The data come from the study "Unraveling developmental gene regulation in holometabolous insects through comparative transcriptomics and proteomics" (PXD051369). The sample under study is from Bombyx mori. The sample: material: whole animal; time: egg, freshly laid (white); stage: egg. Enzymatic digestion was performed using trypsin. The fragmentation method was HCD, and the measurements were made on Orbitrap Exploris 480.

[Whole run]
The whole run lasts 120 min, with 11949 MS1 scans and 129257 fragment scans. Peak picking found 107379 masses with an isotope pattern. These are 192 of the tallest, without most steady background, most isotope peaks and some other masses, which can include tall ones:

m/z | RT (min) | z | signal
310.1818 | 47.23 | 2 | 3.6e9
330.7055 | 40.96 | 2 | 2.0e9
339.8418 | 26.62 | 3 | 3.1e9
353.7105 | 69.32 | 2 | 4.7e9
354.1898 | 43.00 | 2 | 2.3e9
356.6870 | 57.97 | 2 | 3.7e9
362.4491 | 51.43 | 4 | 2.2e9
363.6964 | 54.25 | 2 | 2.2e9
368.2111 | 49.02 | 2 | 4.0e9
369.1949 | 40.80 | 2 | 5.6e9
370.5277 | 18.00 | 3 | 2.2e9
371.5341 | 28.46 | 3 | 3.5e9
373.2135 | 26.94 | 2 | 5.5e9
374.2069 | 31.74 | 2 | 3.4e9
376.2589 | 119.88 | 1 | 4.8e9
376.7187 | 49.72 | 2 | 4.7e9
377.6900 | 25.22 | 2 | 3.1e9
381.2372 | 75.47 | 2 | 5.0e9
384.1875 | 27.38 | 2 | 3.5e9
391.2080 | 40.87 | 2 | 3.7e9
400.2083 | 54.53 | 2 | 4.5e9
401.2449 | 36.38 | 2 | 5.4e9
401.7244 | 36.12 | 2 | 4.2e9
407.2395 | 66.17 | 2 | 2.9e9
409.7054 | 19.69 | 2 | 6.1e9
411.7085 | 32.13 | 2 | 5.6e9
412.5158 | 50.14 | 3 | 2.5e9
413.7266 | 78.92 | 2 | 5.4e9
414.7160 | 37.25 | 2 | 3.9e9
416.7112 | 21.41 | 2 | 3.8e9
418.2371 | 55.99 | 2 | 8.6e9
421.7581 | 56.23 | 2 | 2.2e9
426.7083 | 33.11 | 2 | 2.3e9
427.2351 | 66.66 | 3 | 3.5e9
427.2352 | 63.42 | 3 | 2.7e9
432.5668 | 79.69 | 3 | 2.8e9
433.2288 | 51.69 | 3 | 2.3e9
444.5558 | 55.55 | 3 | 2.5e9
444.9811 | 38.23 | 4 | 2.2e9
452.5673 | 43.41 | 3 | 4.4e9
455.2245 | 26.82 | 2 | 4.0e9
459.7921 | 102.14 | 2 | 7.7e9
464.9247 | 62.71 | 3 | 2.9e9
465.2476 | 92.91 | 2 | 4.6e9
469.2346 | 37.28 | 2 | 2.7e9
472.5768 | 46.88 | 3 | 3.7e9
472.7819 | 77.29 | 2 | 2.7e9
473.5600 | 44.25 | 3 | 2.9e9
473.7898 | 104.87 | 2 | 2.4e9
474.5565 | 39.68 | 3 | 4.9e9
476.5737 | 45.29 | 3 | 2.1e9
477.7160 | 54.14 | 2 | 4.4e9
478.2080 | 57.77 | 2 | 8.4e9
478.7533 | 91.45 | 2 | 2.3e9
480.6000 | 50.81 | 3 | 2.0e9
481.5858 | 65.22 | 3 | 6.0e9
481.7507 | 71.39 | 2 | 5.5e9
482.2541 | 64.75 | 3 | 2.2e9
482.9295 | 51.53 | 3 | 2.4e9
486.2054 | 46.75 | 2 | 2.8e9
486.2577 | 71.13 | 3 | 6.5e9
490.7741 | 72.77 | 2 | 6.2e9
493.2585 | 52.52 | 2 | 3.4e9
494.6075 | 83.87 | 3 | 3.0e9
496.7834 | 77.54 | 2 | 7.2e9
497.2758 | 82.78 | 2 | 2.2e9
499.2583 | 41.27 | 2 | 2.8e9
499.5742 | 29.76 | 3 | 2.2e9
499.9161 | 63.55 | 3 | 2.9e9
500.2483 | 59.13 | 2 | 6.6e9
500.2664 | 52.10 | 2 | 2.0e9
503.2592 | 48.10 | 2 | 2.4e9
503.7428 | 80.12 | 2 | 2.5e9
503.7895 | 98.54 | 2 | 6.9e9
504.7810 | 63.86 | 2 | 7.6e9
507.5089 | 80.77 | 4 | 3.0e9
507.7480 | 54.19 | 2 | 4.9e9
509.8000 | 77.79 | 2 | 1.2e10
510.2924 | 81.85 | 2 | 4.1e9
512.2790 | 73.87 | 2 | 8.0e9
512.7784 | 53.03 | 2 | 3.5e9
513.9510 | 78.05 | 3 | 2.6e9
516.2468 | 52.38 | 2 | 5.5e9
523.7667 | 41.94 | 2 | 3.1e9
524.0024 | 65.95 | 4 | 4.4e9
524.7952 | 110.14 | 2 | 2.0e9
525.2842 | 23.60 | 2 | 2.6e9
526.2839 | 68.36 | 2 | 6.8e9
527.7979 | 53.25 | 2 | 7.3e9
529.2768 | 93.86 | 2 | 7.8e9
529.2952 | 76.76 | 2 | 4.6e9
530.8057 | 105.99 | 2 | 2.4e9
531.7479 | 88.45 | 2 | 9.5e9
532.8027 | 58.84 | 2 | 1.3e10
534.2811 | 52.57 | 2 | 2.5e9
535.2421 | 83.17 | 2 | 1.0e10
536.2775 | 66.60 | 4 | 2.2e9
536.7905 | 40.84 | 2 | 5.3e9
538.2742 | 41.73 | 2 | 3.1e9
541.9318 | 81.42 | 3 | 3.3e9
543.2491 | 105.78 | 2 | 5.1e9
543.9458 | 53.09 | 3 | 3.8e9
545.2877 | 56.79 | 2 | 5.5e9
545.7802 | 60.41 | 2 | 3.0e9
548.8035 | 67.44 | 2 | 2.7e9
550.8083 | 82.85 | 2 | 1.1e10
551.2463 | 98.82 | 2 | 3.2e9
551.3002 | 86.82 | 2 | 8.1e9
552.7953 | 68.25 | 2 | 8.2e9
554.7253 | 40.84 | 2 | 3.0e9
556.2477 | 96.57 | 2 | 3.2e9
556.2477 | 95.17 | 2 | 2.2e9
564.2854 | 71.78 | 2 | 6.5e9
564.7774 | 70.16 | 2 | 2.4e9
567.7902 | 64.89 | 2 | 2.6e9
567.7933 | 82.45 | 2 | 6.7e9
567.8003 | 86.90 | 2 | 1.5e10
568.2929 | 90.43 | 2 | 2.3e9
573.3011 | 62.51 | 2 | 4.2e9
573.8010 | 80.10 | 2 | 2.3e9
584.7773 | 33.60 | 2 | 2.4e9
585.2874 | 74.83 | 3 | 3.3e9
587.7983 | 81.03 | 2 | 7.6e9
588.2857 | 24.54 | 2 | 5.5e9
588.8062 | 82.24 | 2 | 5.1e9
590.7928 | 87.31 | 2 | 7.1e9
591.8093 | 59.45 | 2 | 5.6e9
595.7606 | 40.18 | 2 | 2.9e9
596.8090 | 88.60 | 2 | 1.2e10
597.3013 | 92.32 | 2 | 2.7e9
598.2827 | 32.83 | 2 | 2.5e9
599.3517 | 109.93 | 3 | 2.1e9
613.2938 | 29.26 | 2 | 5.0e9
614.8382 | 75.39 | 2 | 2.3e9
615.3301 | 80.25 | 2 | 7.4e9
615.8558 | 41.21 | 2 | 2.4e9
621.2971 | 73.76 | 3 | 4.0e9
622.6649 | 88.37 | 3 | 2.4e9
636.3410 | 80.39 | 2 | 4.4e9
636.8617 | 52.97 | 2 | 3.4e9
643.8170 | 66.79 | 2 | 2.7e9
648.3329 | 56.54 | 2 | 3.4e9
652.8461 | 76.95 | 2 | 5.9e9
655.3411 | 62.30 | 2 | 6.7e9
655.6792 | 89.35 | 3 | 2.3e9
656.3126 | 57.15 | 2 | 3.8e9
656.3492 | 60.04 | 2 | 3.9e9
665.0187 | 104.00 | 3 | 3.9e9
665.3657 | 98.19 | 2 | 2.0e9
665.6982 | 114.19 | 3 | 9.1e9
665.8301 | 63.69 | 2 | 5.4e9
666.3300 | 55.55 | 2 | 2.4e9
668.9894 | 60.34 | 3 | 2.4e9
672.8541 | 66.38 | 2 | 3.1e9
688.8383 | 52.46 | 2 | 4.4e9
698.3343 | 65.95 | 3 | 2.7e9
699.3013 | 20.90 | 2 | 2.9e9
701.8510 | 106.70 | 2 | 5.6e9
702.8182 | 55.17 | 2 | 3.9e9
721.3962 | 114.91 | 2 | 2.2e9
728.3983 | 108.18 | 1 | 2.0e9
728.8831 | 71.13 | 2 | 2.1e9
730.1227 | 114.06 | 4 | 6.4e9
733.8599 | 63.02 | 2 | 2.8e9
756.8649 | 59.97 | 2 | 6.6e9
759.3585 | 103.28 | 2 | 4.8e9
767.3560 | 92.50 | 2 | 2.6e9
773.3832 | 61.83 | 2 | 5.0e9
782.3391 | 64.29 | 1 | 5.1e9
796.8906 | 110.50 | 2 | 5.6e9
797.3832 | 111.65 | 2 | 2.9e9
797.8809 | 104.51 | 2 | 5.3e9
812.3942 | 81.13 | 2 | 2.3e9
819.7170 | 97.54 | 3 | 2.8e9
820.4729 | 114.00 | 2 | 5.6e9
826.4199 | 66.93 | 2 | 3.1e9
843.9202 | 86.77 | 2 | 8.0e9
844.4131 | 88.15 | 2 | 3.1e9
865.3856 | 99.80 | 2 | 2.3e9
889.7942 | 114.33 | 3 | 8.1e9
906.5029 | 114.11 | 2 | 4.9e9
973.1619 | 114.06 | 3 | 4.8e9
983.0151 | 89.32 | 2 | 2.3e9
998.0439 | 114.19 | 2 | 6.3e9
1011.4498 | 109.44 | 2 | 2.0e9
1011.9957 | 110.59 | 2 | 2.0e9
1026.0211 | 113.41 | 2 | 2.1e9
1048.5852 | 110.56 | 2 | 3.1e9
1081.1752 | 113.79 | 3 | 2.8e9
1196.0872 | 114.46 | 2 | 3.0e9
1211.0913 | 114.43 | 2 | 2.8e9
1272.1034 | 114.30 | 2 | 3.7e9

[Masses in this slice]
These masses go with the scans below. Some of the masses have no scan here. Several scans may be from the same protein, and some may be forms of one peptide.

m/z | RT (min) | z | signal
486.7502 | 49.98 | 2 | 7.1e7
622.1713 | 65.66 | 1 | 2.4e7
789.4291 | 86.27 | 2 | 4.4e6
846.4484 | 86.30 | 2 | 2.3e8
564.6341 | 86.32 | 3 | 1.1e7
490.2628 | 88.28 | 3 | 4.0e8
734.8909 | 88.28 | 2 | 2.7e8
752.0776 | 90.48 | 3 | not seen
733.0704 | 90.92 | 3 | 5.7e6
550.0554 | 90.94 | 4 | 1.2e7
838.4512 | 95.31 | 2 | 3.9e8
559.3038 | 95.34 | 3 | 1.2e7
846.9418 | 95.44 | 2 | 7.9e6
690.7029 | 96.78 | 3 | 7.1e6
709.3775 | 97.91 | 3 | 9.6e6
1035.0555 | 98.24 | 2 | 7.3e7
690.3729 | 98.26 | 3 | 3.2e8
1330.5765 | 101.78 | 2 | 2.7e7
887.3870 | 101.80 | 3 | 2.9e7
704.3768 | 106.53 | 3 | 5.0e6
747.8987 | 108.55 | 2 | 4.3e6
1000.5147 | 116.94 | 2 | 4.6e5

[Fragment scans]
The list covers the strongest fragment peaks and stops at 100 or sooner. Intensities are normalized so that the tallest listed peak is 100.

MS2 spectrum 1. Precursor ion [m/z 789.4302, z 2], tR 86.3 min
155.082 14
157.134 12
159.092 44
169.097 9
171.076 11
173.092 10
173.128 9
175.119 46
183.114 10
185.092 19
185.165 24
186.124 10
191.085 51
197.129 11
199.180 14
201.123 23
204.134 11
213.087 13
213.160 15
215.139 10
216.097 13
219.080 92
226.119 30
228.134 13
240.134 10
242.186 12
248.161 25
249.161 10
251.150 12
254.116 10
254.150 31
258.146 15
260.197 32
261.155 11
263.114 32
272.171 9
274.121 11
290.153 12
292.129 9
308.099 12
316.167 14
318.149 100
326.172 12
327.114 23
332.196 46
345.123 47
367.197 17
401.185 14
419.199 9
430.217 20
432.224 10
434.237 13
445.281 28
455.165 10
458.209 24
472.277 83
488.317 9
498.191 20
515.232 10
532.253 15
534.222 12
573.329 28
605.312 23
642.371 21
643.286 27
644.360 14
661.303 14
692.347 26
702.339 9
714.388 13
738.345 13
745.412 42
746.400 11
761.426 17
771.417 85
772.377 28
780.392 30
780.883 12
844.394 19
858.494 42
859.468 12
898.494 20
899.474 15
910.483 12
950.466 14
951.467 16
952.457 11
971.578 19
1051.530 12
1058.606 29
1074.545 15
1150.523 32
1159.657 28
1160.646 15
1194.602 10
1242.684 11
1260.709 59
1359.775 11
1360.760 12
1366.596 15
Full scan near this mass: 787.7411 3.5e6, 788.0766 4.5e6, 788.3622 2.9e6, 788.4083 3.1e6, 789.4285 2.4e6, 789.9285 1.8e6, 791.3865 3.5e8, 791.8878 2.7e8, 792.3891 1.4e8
First choice: M[Oxidation]AVTTSLITATPDLK [99%]
Protein: Apolipophorin protein (I, G1UIS8)
Interpreted peaks: b2-CH4SO = 155.082 | a2 = 191.085 | b2 = 219.080 | y2-H2O = 242.186 | b3-CH4SO = 254.150 | y2 = 260.197 | a3 = 290.153 | b3 = 318.149 | int(PDL) = 326.172 | b4-H2O = 401.185 | b4 = 419.199 | y4 = 472.277 | y5 = 573.329 | y6 = 644.360 | y7 = 745.412 | y8 = 858.494 | y9 = 971.578 | y10 = 1058.606 | y11 = 1159.657 | y12-H2O = 1242.684 | y12 = 1260.709 | y13 = 1359.775

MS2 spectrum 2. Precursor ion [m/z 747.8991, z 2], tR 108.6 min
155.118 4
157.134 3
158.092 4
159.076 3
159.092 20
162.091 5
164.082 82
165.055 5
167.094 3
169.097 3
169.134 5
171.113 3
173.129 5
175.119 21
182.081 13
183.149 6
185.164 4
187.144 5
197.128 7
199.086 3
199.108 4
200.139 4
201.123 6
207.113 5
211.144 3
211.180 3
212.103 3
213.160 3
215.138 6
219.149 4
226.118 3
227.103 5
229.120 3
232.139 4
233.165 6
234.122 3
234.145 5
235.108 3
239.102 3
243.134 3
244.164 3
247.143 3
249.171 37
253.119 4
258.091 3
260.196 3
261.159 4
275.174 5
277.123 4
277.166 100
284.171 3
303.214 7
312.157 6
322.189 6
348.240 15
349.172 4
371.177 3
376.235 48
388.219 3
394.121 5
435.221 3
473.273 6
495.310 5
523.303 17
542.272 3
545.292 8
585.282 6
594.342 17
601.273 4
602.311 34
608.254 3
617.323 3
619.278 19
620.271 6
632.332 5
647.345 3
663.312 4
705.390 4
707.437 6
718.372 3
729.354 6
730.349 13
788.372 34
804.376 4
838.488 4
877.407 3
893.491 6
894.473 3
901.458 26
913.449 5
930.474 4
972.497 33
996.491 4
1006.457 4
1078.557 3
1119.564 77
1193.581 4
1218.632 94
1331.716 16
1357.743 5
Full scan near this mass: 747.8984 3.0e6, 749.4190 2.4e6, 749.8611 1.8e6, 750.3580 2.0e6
First choice: [Delta:H(2)C(2)]-HLVFAIGEPC[Carbamidomethyl]IGR [85%]
Protein: Apolipophorin protein (I, G1UIS8)
Interpreted peaks: y1-NH3 = 158.092 | b1 = 164.082 | int(IG) = 171.113 | y1 = 175.119 | int(LV-CO) = 185.164 | int(EP-CO) = 199.108 | int(LV) = 213.160 | int(VF-CO) = 219.149 | int(EP) = 227.103 | y2 = 232.139 | int(VF) = 247.143 | a2 = 249.171 | int(PC[Carbamidomethyl]) = 258.091 | b2 = 277.166 | a3 = 348.240 | int(PC[Carbamidomethyl]I) = 371.177 | b3 = 376.235 | a4 = 495.310 | b4 = 523.303 | y5-NH3 = 585.282 | b5 = 594.342 | y5 = 602.311 | b11++ = 632.332 | y7 = 788.372 | b8 = 893.491 | y8 = 901.458 | y9 = 972.497 | y10 = 1119.564 | y11 = 1218.632 | y12 = 1331.716

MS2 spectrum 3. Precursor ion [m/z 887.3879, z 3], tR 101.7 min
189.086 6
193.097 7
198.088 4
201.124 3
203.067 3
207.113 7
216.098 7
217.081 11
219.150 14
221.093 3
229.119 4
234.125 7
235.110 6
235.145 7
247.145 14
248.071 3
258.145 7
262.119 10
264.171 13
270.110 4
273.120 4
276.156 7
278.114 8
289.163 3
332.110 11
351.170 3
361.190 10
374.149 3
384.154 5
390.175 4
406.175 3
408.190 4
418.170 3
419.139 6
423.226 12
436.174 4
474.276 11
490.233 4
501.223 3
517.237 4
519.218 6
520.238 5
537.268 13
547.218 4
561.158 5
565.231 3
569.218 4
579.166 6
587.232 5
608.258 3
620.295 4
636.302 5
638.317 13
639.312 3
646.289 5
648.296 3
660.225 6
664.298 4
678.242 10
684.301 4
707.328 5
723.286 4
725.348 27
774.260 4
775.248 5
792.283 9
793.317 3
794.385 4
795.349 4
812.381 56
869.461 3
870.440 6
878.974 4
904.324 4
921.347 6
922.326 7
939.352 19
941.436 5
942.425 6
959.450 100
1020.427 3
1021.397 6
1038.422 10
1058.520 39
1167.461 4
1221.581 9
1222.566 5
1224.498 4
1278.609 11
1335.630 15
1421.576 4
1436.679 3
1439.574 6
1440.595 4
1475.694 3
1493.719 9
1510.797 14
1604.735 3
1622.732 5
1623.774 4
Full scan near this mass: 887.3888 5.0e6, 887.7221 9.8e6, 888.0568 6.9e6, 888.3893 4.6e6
First choice: TDDSC[Carbamidomethyl]VNFVEGTGGYVFSSTNFEK [99%]
Protein: Apolipophorin protein (I, G1UIS8)
Interpreted peaks: a2 = 189.086 | int(GY-CO) = 193.097 | int(TN-H2O) = 198.088 | int(VE-CO) = 201.124 | int(DS) = 203.067 | int(FS-CO) = 207.113 | int(TN) = 216.098 | b2 = 217.081 | int(FV-CO) = 219.150 | int(GY) = 221.093 | int(VE) = 229.119 | int(NF-CO) = 234.125 | int(FS) = 235.110 | int(FV) = 247.145 | int(SC[Carbamidomethyl]) = 248.071 | y2-H2O = 258.145 | int(NF) = 262.119 | int(GTGG) = 273.120 | y2 = 276.156 | int(GGY) = 278.114 | b3 = 332.110 | int(VNF) = 361.190 | int(C[Carbamidomethyl]VN) = 374.149 | b4 = 419.139 | y3 = 423.226 | int(NFVE) = 490.233 | y4-NH3 = 520.238 | y4 = 537.268 | b5-H2O = 561.158 | b5 = 579.166 | y5 = 638.317 | b6-H2O = 660.225 | b6 = 678.242 | y6-H2O = 707.328 | y6 = 725.348 | b7-NH3 = 775.248 | b7 = 792.283 | y7-NH3 = 795.349 | y7 = 812.381 | b8-H2O = 921.347 | b8-NH3 = 922.326 | b8 = 939.352 | y8-H2O = 941.436 | y8-NH3 = 942.425 | y8 = 959.450 | b9-NH3 = 1021.397 | b9 = 1038.422 | y9 = 1058.520 | b10 = 1167.461 | y10 = 1221.581 | b11 = 1224.498 | y11 = 1278.609 | y12 = 1335.630 | b14-H2O = 1421.576 | y13 = 1436.679 | b14 = 1439.574 | y14-H2O = 1475.694 | y15-H2O = 1604.735 | y15 = 1622.732

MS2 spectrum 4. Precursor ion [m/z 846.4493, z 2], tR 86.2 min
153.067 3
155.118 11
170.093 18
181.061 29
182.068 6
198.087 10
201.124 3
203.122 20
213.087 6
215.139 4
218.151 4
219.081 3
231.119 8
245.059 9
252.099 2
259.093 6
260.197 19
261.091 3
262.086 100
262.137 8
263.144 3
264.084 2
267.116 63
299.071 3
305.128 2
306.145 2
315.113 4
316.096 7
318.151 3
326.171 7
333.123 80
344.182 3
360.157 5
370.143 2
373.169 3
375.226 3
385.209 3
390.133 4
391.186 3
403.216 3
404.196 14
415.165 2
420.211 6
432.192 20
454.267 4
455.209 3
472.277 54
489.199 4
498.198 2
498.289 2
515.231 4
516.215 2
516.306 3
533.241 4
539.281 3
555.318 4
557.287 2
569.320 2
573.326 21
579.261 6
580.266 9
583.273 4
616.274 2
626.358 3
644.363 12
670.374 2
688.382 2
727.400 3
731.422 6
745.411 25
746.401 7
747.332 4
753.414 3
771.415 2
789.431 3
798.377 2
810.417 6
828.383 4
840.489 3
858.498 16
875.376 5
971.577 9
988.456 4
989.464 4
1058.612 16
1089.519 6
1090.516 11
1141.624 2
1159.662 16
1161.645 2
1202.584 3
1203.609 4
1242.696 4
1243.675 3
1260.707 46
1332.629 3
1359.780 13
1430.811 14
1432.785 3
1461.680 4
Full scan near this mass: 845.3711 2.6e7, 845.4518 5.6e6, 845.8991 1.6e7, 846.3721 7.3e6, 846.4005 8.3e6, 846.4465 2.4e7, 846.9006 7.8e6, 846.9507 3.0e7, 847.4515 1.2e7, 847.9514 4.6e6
Against scan 1, this peptide measures about 114.04 Da heavier. The two peak together, so the shorter may have broken off the longer in the ion source. Recurring here: scan 1's y6, y7, y8, y9, y10, y11, y12 and y13. Shifted by that mass: scan 1's b2 to 333.123 (b3 here), b3 to 432.192 (b4 here), b4 to 533.241 (b5 here).
First choice: NM[Oxidation]AVTTSLITATPDLK [99%]
Protein: Apolipophorin protein (I, G1UIS8)
Interpreted peaks: b2-CH4SO = 198.087 | int(VT) = 201.124 | int(PD) = 213.087 | int(IT) = 215.139 | int(M[Oxidation]A) = 219.081 | b2-NH3 = 245.059 | y2 = 260.197 | b2 = 262.086 | a3 = 305.128 | b3-H2O = 315.113 | b3-NH3 = 316.096 | int(M[Oxidation]AV) = 318.151 | int(PDL) = 326.171 | b3 = 333.123 | y3 = 375.226 | a4 = 404.196 | b4-NH3 = 415.165 | b4 = 432.192 | y4-H2O = 454.267 | y4 = 472.277 | b5-H2O = 515.231 | b5-NH3 = 516.215 | b5 = 533.241 | y5-H2O = 555.318 | y5 = 573.326 | b6-H2O = 616.274 | y6-H2O = 626.358 | y6 = 644.363 | y7-H2O = 727.400 | y7 = 745.411 | y15++ = 789.431 | y8-H2O = 840.489 | y8 = 858.498 | y9 = 971.577 | y10 = 1058.612 | y11 = 1159.662 | b12-NH3 = 1203.609 | y12-H2O = 1242.696 | y12-NH3 = 1243.675 | y12 = 1260.707 | y13 = 1359.780 | y14 = 1430.811

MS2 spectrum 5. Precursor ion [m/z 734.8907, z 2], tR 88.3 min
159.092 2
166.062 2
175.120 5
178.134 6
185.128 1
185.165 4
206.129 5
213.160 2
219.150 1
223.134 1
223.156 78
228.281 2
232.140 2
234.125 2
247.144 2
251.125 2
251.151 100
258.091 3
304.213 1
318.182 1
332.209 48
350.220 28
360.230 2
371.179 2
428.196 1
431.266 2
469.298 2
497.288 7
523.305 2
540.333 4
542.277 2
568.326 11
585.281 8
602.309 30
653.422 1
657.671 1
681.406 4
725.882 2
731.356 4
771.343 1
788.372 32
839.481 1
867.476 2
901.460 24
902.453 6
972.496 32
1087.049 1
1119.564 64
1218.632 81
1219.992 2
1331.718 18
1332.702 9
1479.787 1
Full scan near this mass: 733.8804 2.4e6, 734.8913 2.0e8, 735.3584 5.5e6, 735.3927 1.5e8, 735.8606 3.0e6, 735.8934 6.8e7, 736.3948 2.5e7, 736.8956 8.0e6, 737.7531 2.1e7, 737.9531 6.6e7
Against scan 2, the neutral mass is about 26.02 Da lighter. Recurring here: scan 2's y2, y5, y7, y8, y9, y10, y11 and y12. Shifted by that mass: that scan's b2 to 251.151, b3 to 350.220, b4 to 497.288, b5 to 568.326, b8 to 867.476.
First choice: HLVFAIGEPC[Carbamidomethyl]IGR [99%]
Protein: Apolipophorin protein (I, G1UIS8)
Interpreted peaks: y1 = 175.120 | int(AI) = 185.128 | int(LV-CO) = 185.165 | int(LV) = 213.160 | int(VF-CO) = 219.150 | a2 = 223.156 | y2 = 232.140 | int(VF) = 247.144 | b2 = 251.151 | int(PC[Carbamidomethyl]) = 258.091 | int(VFA) = 318.182 | b3-H2O = 332.209 | b3 = 350.220 | int(LVF) = 360.230 | int(PC[Carbamidomethyl]IG) = 428.196 | int(LVFA) = 431.266 | b4 = 497.288 | a5 = 540.333 | b5 = 568.326 | y5-NH3 = 585.281 | y5 = 602.309 | b6 = 681.406 | prec-H2O++ = 725.882 | y6 = 731.356 | y7-NH3 = 771.343 | y7 = 788.372 | a8 = 839.481 | b8 = 867.476 | y8 = 901.460 | y9 = 972.496 | y10 = 1119.564 | y11 = 1218.632 | y12 = 1331.718

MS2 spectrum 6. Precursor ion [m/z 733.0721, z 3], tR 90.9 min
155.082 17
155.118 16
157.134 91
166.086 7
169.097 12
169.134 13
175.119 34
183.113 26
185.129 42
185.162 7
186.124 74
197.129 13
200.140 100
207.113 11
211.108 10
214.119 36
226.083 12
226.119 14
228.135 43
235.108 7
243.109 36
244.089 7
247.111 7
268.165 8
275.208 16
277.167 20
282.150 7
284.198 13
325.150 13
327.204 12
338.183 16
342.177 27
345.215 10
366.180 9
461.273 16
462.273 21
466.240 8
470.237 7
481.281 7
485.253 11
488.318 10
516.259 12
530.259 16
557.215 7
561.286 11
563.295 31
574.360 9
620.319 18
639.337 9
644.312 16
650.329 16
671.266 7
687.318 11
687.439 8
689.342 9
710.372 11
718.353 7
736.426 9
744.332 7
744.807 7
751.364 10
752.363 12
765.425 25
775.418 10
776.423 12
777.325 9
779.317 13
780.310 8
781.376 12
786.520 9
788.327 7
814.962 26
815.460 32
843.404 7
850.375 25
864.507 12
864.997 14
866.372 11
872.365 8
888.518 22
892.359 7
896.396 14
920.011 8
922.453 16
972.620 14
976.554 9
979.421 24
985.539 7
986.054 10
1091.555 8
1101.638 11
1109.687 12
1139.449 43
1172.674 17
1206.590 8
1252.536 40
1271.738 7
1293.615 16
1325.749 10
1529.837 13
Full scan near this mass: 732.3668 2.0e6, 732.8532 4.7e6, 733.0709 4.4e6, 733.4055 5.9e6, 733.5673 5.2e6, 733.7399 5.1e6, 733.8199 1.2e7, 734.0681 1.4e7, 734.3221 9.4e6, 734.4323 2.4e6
First choice: NLNQVVGFSEHSVVLLGEKK [99%]
Protein: Apolipophorin protein (I, G1UIS8)
Interpreted peaks: a2 = 200.140 | b2-NH3 = 211.108 | b2 = 228.135 | y2 = 275.208 | int(LLG) = 284.198 | b3-NH3 = 325.150 | int(QVV) = 327.204 | b3 = 342.177 | y4 = 461.273 | b4 = 470.237 | y5 = 574.360 | y6 = 687.439 | y14++ = 765.425 | y7 = 786.520 | y15++ = 814.962 | y15++ M+1 = 815.460 | y17-NH3++ = 920.011 | y9 = 972.620 | y18++ = 985.539 | y10 = 1109.687 | y12 = 1325.749 | y14 = 1529.837

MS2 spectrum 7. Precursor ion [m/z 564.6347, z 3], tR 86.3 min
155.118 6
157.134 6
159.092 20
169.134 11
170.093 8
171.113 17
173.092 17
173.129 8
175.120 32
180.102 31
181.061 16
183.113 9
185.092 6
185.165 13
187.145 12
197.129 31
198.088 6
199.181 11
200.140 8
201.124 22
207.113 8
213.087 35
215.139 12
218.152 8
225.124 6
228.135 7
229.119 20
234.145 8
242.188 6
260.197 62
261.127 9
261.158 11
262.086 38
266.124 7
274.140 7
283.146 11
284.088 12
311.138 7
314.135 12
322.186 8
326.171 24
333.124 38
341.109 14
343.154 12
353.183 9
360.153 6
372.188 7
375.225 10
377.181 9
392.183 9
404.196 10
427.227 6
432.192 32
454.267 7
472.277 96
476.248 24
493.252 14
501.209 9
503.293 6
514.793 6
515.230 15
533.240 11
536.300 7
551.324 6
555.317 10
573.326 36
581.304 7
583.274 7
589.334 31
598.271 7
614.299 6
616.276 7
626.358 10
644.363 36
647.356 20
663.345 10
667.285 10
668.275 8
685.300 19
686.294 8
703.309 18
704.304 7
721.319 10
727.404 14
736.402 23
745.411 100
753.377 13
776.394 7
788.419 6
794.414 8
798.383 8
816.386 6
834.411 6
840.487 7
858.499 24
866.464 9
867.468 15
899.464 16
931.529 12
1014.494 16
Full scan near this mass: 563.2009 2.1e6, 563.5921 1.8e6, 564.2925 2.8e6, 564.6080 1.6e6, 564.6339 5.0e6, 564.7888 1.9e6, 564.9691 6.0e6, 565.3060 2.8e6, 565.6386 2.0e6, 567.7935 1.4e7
Same neutral mass as scan 4, in a different charge state and at about the same time. The peaks in common include that scan's b5, y2, y3, y4, y5, y6, y7 and y8.
First choice: NM[Oxidation]AVTTSLITATPDLK [99%]
Protein: Apolipophorin protein (I, G1UIS8)
Interpreted peaks: b2-CH4SO = 198.088 | y2-H2O = 242.188 | y2 = 260.197 | b2 = 262.086 | int(TAT) = 274.140 | int(TPD) = 314.135 | int(PDL) = 326.171 | b3 = 333.124 | y3 = 375.225 | a4 = 404.196 | b4 = 432.192 | y4-H2O = 454.267 | y4 = 472.277 | b5-H2O = 515.230 | b5 = 533.240 | y5-H2O = 555.317 | y5 = 573.326 | b6-H2O = 616.276 | y6-H2O = 626.358 | y6 = 644.363 | b7-H2O = 703.309 | b7 = 721.319 | y7-H2O = 727.404 | y7 = 745.411 | b8 = 834.411 | y8-H2O = 840.487 | y8 = 858.499
Looks chimeric with: LDYFIVSDR, 2+, precursor 564.29. Ions: y1 = 175.120 | b2 = 229.119 | y3 = 377.181 | b3 = 392.183 | y4 = 476.248 | y5 = 589.334 | y6 = 736.402 | y7 = 899.464 | y8 = 1014.494

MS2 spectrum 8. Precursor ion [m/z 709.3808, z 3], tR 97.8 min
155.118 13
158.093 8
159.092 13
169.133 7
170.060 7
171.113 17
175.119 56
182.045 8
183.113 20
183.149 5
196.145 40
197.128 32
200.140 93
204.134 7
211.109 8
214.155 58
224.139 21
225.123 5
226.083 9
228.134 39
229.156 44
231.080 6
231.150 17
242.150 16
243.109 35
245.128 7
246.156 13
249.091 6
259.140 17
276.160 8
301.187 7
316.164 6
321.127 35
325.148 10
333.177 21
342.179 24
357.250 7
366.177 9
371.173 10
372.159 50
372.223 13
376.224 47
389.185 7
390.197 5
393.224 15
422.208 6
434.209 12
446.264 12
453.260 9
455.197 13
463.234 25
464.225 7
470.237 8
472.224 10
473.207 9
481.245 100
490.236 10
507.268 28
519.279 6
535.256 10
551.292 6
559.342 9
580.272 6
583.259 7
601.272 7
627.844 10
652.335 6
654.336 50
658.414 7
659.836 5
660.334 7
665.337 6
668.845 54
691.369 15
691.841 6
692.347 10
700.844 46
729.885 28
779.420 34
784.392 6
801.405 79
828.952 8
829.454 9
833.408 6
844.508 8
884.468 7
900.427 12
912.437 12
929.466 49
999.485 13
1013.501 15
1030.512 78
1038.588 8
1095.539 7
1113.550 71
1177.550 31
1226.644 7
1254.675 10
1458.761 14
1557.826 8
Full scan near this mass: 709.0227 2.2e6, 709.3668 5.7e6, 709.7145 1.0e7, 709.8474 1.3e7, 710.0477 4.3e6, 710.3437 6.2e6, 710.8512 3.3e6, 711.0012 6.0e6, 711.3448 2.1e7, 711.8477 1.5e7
Against scan 6, the neutral mass is about 71.07 Da lighter. Recurring here: scan 6's b2, b3 and b4. Shifted by that mass, divided by the ion's charge: scan 6's y12 to 1254.675 (y11 here), y14 to 1458.761 (y13 here), y14++ to 729.885 (y13++ here), y15++ to 779.420 (y14++ here).
First choice: NLNQVVGFSEH[Carbamidomethyl]SVVLLGEK [85%]
Protein: Apolipophorin protein (I, G1UIS8)
Interpreted peaks: a2 = 200.140 | b2-NH3 = 211.109 | b2 = 228.134 | y2 = 276.160 | b3-NH3 = 325.148 | y3 = 333.177 | b3 = 342.179 | y4 = 446.264 | b4 = 470.237 | b5-H2O = 551.292 | y5 = 559.342 | y11++ = 627.844 | y6 = 658.414 | y13++ = 729.885 | y14++ = 779.420 | b14++ = 784.392 | y15++ = 828.952 | y15++ M+1 = 829.454 | y8 = 844.508 | y16-NH3++ = 884.468 | y9 = 1038.588 | y11 = 1254.675 | y13 = 1458.761 | y14 = 1557.826

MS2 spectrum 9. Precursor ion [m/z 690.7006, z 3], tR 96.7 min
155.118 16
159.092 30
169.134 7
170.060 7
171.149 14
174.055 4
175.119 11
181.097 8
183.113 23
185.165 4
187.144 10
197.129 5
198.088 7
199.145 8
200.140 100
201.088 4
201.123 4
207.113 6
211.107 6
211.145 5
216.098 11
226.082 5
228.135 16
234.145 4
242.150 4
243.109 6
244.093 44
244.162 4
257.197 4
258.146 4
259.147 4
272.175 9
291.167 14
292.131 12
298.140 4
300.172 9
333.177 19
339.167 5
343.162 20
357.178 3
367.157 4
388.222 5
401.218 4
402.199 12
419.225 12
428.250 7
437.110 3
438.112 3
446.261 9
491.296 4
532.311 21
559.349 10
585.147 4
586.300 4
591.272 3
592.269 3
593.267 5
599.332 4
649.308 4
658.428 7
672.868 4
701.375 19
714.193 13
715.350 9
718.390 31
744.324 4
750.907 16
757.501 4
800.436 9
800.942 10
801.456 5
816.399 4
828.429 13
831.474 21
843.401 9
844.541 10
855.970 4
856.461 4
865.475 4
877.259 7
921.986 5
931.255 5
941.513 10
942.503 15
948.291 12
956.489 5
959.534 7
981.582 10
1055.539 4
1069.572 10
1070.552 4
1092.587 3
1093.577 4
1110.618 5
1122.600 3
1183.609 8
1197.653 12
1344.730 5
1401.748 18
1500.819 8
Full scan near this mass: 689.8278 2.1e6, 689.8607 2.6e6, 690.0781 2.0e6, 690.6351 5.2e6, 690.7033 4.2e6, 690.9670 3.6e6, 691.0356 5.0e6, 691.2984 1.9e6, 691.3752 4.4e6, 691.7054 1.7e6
Against scan 8, the neutral mass is about 56.04 Da lighter. The peaks in common include that scan's b2, y3, y4 and y5.
First choice: NLN[Deamidated]QVVGFSEHSVVLLGEK [98%]
Protein: Apolipophorin protein (I, G1UIS8)
Interpreted peaks: a2 = 200.140 | b2-NH3 = 211.107 | b2 = 228.135 | y2-H2O = 258.146 | int(GFS) = 292.131 | y3 = 333.177 | b3 = 343.162 | int(LN[Deamidated]Q) = 357.178 | y4-H2O = 428.250 | y4 = 446.261 | y9++ = 491.296 | y5 = 559.349 | y11++ = 599.332 | y12++ = 672.868 | y13++ = 701.375 | y14++ = 750.907 | y15++ = 800.436 | y15++ M+1 = 800.942 | y16-NH3++ = 855.970 | y17++ = 921.986 | y9 = 981.582 | y10-H2O = 1092.587 | y10-NH3 = 1093.577 | y10 = 1110.618 | y11 = 1197.653 | y12 = 1344.730 | y13 = 1401.748 | y14 = 1500.819

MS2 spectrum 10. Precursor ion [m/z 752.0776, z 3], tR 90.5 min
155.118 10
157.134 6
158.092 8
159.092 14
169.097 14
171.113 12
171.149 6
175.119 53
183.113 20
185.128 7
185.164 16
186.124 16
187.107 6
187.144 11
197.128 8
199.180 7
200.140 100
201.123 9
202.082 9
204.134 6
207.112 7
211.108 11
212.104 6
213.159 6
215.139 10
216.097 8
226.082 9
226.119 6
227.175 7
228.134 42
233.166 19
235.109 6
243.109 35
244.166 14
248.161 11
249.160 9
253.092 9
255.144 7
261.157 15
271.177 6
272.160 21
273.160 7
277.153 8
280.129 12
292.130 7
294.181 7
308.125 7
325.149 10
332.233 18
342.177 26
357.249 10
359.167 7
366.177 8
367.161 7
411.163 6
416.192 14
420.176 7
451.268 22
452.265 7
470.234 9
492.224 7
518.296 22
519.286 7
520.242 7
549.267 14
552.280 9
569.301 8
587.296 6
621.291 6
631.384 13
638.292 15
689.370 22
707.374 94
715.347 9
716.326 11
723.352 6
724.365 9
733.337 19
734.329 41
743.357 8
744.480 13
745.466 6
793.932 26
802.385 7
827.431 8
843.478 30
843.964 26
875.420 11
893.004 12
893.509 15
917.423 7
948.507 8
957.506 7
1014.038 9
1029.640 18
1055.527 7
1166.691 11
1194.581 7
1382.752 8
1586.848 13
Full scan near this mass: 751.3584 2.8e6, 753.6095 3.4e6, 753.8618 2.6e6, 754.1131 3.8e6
Compared with scan 6, the neutral mass is about 57.02 Da heavier. Shared peaks include that scan's b2, b3 and b4. Shifted by that mass: that scan's y2 to 332.233, y4 to 518.296, y5 to 631.384, y9 to 1029.640, y10 to 1166.691.
First choice: NLNQVVGFSEHSVVLLGEKK[Carbamidomethyl] [75%]
Protein: Apolipophorin protein (I, G1UIS8), if the peptide is right
Interpreted peaks: y1-H2O = 186.124 | y1-NH3 = 187.107 | a2 = 200.140 | y1 = 204.134 | b2-NH3 = 211.108 | b2 = 228.134 | int(GFS) = 292.130 | b3-NH3 = 325.149 | y2 = 332.233 | b3 = 342.177 | b4 = 470.234 | y4 = 518.296 | b5-NH3 = 552.280 | b5 = 569.301 | y5 = 631.384 | b7-H2O = 707.374 | y14++ = 793.932 | y15++ = 843.478 | y16++ = 893.004 | y16++ M+1 = 893.509 | y17-NH3++ = 948.507 | y18++ = 1014.038 | y9 = 1029.640 | y10 = 1166.691 | y12 = 1382.752 | y14 = 1586.848

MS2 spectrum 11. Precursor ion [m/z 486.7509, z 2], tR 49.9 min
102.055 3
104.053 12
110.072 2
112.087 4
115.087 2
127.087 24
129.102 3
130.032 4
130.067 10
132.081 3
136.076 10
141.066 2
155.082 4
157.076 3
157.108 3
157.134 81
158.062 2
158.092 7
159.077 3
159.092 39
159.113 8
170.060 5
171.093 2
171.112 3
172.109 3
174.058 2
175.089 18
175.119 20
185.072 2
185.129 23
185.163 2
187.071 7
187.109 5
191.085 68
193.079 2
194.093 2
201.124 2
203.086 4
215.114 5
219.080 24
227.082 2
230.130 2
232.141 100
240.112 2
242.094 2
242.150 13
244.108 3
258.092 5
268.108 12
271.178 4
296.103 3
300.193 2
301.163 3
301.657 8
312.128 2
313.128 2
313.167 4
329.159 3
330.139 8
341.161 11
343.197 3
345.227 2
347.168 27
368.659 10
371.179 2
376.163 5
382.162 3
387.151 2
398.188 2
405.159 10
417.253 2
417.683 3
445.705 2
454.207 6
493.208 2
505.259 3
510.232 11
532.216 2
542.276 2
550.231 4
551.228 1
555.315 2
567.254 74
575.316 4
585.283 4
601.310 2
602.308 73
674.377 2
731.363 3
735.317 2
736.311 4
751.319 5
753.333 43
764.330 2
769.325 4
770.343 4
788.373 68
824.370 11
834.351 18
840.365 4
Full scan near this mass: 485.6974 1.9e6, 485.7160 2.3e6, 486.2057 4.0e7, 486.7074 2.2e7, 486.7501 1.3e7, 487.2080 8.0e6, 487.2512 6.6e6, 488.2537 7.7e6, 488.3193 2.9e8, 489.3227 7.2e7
Compared with scan 5, this peptide measures about 496.28 Da lighter. Recurring here: that scan's y1, y2, y5 and y7. Shifted by that mass: scan 5's b6 to 185.129 (b2 here).
First choice: AIGEPC[Carbamidomethyl]IGR [99%]
Protein: Apolipophorin protein (I, G1UIS8)
Interpreted peaks: imm. E = 102.055 | imm. R-NH3 = 112.087 | y1-H2O = 157.108 | a2 = 157.134 | y1-NH3 = 158.092 | y1 = 175.119 | b2 = 185.129 | y2-NH3 = 215.114 | y2 = 232.141 | b3 = 242.150 | y5++ = 301.657 | y3 = 345.227 | y4 = 505.259 | y5-NH3 = 585.283 | y5 = 602.308 | y7 = 788.373

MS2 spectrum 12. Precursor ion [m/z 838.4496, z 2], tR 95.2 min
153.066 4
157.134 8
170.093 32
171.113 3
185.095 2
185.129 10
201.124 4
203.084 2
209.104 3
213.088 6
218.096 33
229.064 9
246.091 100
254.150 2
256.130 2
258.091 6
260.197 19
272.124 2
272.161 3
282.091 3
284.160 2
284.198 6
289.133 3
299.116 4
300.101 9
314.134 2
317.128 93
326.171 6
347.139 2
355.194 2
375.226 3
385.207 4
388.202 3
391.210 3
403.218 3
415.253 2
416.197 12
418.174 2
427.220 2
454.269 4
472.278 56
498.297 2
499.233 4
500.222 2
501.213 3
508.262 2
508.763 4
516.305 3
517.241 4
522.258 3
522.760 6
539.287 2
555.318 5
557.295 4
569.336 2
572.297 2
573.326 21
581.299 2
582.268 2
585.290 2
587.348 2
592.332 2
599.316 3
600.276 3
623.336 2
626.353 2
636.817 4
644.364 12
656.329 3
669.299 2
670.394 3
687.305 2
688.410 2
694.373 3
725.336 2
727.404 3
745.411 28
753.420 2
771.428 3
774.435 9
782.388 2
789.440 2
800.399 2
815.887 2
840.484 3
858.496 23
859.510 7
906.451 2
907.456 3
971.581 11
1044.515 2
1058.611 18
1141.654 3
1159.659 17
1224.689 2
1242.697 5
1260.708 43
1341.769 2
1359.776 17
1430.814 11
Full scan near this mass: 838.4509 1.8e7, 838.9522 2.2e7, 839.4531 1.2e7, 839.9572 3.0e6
Against scan 7, the neutral mass is about 16.00 Da lighter. The peaks in common include that scan's y2, y3, y4, y5, y6, y7 and y8. Shifted by that mass: scan 7's b2 to 246.091, b3 to 317.128, b4 to 416.197, b5 to 517.241.
First choice: NMAVTTSLITATPDLK [99%]
Protein: Apolipophorin protein (I, G1UIS8)
Interpreted peaks: int(AV) = 171.113 | int(VT) = 201.124 | int(MA) = 203.084 | int(PD) = 213.088 | a2 = 218.096 | b2-NH3 = 229.064 | b2 = 246.091 | int(AVT-H2O) = 254.150 | y2 = 260.197 | int(AVT) = 272.161 | a3 = 289.133 | b3-H2O = 299.116 | b3-NH3 = 300.101 | int(TPD) = 314.134 | b3 = 317.128 | int(PDL) = 326.171 | y3 = 375.226 | a4 = 388.202 | int(TTSL) = 403.218 | int(TSLI) = 415.253 | b4 = 416.197 | int(TPDL) = 427.220 | y4-H2O = 454.269 | y4 = 472.278 | b5-H2O = 499.233 | b5-NH3 = 500.222 | b5 = 517.241 | y5-H2O = 555.318 | y5 = 573.326 | b6-H2O = 600.276 | y6-H2O = 626.353 | y6 = 644.364 | y7-H2O = 727.404 | y7 = 745.411 | b8-H2O = 800.399 | y8-H2O = 840.484 | y8 = 858.496 | y9 = 971.581 | y10 = 1058.611 | y11-H2O = 1141.654 | y11 = 1159.659 | y12-H2O = 1242.697 | y12 = 1260.708 | y13-H2O = 1341.769 | y13 = 1359.776 | y14 = 1430.814

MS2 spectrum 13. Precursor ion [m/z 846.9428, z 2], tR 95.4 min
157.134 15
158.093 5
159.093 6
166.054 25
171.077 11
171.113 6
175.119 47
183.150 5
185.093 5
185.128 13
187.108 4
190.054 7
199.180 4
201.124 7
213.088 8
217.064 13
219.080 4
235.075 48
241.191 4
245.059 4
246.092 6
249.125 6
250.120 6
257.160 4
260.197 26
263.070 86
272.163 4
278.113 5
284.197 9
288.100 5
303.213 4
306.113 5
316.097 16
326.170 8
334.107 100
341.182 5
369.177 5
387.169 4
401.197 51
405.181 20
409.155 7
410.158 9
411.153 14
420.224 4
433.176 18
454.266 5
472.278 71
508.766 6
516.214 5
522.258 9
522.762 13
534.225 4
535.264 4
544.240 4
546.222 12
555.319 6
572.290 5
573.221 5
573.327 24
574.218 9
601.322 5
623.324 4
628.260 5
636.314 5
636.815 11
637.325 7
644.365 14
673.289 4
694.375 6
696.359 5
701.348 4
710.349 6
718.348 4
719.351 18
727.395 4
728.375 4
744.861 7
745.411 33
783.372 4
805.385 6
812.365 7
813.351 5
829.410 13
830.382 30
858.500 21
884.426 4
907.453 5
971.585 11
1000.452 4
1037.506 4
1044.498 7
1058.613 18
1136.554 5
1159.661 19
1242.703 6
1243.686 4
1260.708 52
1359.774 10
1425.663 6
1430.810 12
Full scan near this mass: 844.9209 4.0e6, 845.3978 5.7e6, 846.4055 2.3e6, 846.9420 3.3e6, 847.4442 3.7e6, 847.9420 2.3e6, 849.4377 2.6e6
Against scan 4, this peptide measures about 0.99 Da heavier. The peaks in common include that scan's y7, y8, y9, y10, y11, y12, y13 and y14. Moved by the same mass: that scan's b2 to 263.070, b3 to 334.107, b4 to 433.176, b5 to 534.225.
First choice: N[Deamidated]M[Oxidation]AVTTSLITATPDLK [99%]
Protein: Apolipophorin protein (I, G1UIS8)
Interpreted peaks: int(AV) = 171.113 | int(PD-CO) = 185.093 | int(VT) = 201.124 | int(PD) = 213.088 | int(M[Oxidation]A) = 219.080 | a2 = 235.075 | b2-H2O = 245.059 | y2 = 260.197 | b2 = 263.070 | int(AVT) = 272.163 | a3 = 306.113 | b3-H2O = 316.097 | int(PDL) = 326.170 | b3 = 334.107 | b4-CH4SO = 369.177 | a4 = 405.181 | b4 = 433.176 | y4-H2O = 454.266 | y4 = 472.278 | b5-H2O = 516.214 | b5 = 534.225 | y5-H2O = 555.319 | y5 = 573.327 | y6 = 644.365 | y7-H2O = 727.395 | y7 = 745.411 | y8 = 858.500 | y9 = 971.585 | y10 = 1058.613 | y11 = 1159.661 | y12-H2O = 1242.703 | y12-NH3 = 1243.686 | y12 = 1260.708 | y13 = 1359.774 | y14 = 1430.810

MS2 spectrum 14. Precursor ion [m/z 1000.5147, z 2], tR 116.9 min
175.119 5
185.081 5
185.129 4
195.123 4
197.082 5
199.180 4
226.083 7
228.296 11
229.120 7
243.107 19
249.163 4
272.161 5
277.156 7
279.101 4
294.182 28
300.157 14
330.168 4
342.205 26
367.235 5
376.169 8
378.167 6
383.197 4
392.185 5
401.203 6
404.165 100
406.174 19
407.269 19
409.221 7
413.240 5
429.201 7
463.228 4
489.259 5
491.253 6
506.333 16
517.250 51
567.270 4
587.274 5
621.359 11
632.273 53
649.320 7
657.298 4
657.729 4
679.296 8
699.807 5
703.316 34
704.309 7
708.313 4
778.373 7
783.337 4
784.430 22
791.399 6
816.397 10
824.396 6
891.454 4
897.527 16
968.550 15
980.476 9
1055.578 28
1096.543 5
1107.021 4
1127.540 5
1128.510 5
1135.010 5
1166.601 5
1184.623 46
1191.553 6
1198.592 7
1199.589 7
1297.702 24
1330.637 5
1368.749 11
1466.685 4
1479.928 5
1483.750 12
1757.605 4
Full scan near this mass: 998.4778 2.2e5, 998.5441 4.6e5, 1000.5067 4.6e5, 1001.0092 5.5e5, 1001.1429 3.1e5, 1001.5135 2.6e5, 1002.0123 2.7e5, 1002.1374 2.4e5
First choice: C[Pyro-carbamidomethyl]FLLDAIESAIYDVIFK [40%]
Protein: Apolipophorin protein (I, G1UIS8), if the peptide is right
Interpreted peaks: int(AI) = 185.129 | int(LD) = 229.120 | int(SAI) = 272.161 | y2-NH3 = 277.156 | y2 = 294.182 | int(LDA) = 300.157 | int(IES) = 330.168 | int(LLD) = 342.205 | a3 = 376.169 | int(YDV) = 378.167 | int(IYD) = 392.185 | int(AIES) = 401.203 | b3 = 404.165 | y3 = 407.269 | int(LLDA) = 413.240 | int(DAIE) = 429.201 | int(IYDV) = 491.253 | y4 = 506.333 | b4 = 517.250 | y5 = 621.359 | b5 = 632.273 | b6 = 703.316 | y6 = 784.430 | b7 = 816.397 | y8 = 968.550 | y9 = 1055.578 | y10-H2O = 1166.601 | y10 = 1184.623 | b11-H2O = 1198.592 | b11-H2O M+1 = 1199.589 | y11 = 1297.702 | y12 = 1368.749 | y13 = 1483.750

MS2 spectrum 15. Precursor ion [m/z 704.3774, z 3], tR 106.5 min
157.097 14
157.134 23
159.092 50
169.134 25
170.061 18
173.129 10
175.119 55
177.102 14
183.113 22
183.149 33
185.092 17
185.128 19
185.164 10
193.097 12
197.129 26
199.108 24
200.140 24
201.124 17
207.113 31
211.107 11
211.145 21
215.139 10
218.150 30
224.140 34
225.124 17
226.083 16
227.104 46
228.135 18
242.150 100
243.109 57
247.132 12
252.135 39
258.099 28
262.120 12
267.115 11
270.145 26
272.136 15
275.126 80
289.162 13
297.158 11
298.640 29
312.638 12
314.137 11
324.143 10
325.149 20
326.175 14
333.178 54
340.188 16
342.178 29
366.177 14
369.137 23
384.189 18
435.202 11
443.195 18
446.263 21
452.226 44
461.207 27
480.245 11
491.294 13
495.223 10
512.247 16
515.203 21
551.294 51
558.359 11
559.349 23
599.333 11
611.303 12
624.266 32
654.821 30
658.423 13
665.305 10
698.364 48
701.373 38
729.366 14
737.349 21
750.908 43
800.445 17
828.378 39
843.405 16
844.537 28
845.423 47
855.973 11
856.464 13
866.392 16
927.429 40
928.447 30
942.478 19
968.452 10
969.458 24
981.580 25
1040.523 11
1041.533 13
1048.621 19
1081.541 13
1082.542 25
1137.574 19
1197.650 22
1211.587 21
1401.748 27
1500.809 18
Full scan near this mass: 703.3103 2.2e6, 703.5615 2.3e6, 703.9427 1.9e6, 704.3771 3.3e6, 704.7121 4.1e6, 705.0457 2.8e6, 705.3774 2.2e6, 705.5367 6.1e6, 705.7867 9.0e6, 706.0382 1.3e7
First choice: [Acetyl]-NLNQVVGFSEHSVVLLGEK [30%]
Protein: Apolipophorin protein (I, G1UIS8), if the peptide is right
Interpreted peaks: a2 = 242.150 | b2-H2O = 252.135 | b2 = 270.145 | y3 = 333.178 | int(NQV) = 342.178 | b3-H2O = 366.177 | b3 = 384.189 | y4 = 446.263 | y9++ = 491.294 | b4-NH3 = 495.223 | b4 = 512.247 | y5 = 559.349 | y11++ = 599.333 | y6 = 658.423 | prec-H2O+++ = 698.364 | y13++ = 701.373 | y14++ = 750.908 | y15++ = 800.445 | y16-NH3++ = 855.973 | y9 = 981.580 | y11 = 1197.650 | y13 = 1401.748 | y14 = 1500.809

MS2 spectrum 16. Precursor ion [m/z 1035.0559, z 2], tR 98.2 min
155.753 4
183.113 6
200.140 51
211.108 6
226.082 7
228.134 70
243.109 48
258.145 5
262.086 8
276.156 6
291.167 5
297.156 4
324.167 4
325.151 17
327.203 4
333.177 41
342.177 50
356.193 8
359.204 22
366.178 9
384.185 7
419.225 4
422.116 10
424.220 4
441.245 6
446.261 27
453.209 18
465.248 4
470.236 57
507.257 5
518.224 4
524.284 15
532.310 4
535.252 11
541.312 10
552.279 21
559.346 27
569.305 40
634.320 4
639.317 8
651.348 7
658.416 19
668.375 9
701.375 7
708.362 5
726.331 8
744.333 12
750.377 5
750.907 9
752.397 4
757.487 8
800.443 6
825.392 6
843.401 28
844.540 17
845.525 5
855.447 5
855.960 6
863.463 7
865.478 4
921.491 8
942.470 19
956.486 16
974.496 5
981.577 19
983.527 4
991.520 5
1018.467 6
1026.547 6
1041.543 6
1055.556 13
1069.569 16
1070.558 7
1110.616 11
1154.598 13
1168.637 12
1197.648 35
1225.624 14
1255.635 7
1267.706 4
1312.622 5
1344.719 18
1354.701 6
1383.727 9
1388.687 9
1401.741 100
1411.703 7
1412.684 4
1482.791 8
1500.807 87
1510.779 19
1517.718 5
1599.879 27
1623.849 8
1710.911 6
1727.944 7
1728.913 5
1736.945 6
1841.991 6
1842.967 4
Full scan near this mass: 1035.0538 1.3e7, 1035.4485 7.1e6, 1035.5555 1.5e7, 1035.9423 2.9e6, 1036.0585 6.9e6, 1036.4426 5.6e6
Against scan 8, this peptide measures about 57.02 Da lighter. The peaks in common include that scan's b2, b3, b4, y2, y3, y4, y5 and y6. Moved by the same mass, divided by the ion's charge: that scan's y9 to 981.577, y11 to 1197.648, y13 to 1401.741, y13++ to 701.375, y14 to 1500.807.
First choice: NLNQVVGFSEHSVVLLGEK [99%]
Protein: Apolipophorin protein (I, G1UIS8)
Interpreted peaks: a2 = 200.140 | b2-NH3 = 211.108 | b2 = 228.134 | int(NQ) = 243.109 | y2-H2O = 258.145 | y2 = 276.156 | b3-H2O = 324.167 | b3-NH3 = 325.151 | int(QVV) = 327.203 | y3 = 333.177 | b3 = 342.177 | int(LNQ) = 356.193 | int(NQVV) = 441.245 | y4 = 446.261 | b4-NH3 = 453.209 | b4 = 470.236 | a5 = 541.312 | b5-NH3 = 552.279 | y5 = 559.346 | b5 = 569.305 | b6-NH3 = 651.348 | y6 = 658.416 | b6 = 668.375 | y13++ = 701.375 | b7-NH3 = 708.362 | y14++ = 750.907 | y7 = 757.487 | y15++ = 800.443 | y16-NH3++ = 855.960 | y17++ = 921.491 | b9-NH3 = 942.470 | y9 = 981.577 | prec-NH3++ = 1026.547 | y10 = 1110.616 | y11 = 1197.648 | b12 = 1312.622 | y12 = 1344.719 | y13-H2O = 1383.727 | y13 = 1401.741 | b13 = 1411.703 | y14-H2O = 1482.791 | y14 = 1500.807 | b14 = 1510.779 | y15 = 1599.879 | b15 = 1623.849 | y16-NH3 = 1710.911 | y16 = 1727.944 | b16 = 1736.945 | y17 = 1841.991

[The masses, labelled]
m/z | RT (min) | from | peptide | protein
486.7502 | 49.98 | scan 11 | AIGEPC[Carbamidomethyl]IGR | I
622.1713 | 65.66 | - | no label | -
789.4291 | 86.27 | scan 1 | M[Oxidation]AVTTSLITATPDLK | I
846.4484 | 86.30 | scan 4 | NM[Oxidation]AVTTSLITATPDLK | I
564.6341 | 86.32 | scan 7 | NM[Oxidation]AVTTSLITATPDLK | I
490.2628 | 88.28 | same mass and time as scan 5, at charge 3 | HLVFAIGEPC[Carbamidomethyl]IGR | I
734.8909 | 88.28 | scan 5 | HLVFAIGEPC[Carbamidomethyl]IGR | I
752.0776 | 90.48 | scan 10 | NLNQVVGFSEHSVVLLGEKK[Carbamidomethyl] (uncertain) | I, if the peptide is right
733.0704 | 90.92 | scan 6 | NLNQVVGFSEHSVVLLGEKK | I
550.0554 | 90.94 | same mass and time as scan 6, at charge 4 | NLNQVVGFSEHSVVLLGEKK | I
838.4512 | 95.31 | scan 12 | NMAVTTSLITATPDLK | I
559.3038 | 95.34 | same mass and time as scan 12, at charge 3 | NMAVTTSLITATPDLK | I
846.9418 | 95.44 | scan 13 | N[Deamidated]M[Oxidation]AVTTSLITATPDLK | I
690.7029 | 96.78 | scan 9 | NLN[Deamidated]QVVGFSEHSVVLLGEK | I
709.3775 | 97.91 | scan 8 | NLNQVVGFSEH[Carbamidomethyl]SVVLLGEK | I
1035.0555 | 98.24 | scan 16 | NLNQVVGFSEHSVVLLGEK | I
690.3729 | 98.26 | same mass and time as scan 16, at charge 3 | NLNQVVGFSEHSVVLLGEK | I
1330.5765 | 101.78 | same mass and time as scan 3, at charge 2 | TDDSC[Carbamidomethyl]VNFVEGTGGYVFSSTNFEK | I
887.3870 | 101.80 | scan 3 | TDDSC[Carbamidomethyl]VNFVEGTGGYVFSSTNFEK | I
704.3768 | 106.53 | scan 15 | [Acetyl]-NLNQVVGFSEHSVVLLGEK (only a guess) | I, if the peptide is right
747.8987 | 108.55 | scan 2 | [Delta:H(2)C(2)]-HLVFAIGEPC[Carbamidomethyl]IGR | I
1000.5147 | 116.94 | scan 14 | C[Pyro-carbamidomethyl]FLLDAIESAIYDVIFK (only a guess) | I, if the peptide is right

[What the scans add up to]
- Scans 1, 2, 3, 4, 5, 6, 7, 8, 9, 11, 12, 13 and 16: 7 peptides of Apolipophorin protein (I, G1UIS8). These scans cover residues 3152-3164, 3182-3197, 3203-3222 and 3237-3260 of its 3317 residues. Scans 10, 14 and 15 may belong here too.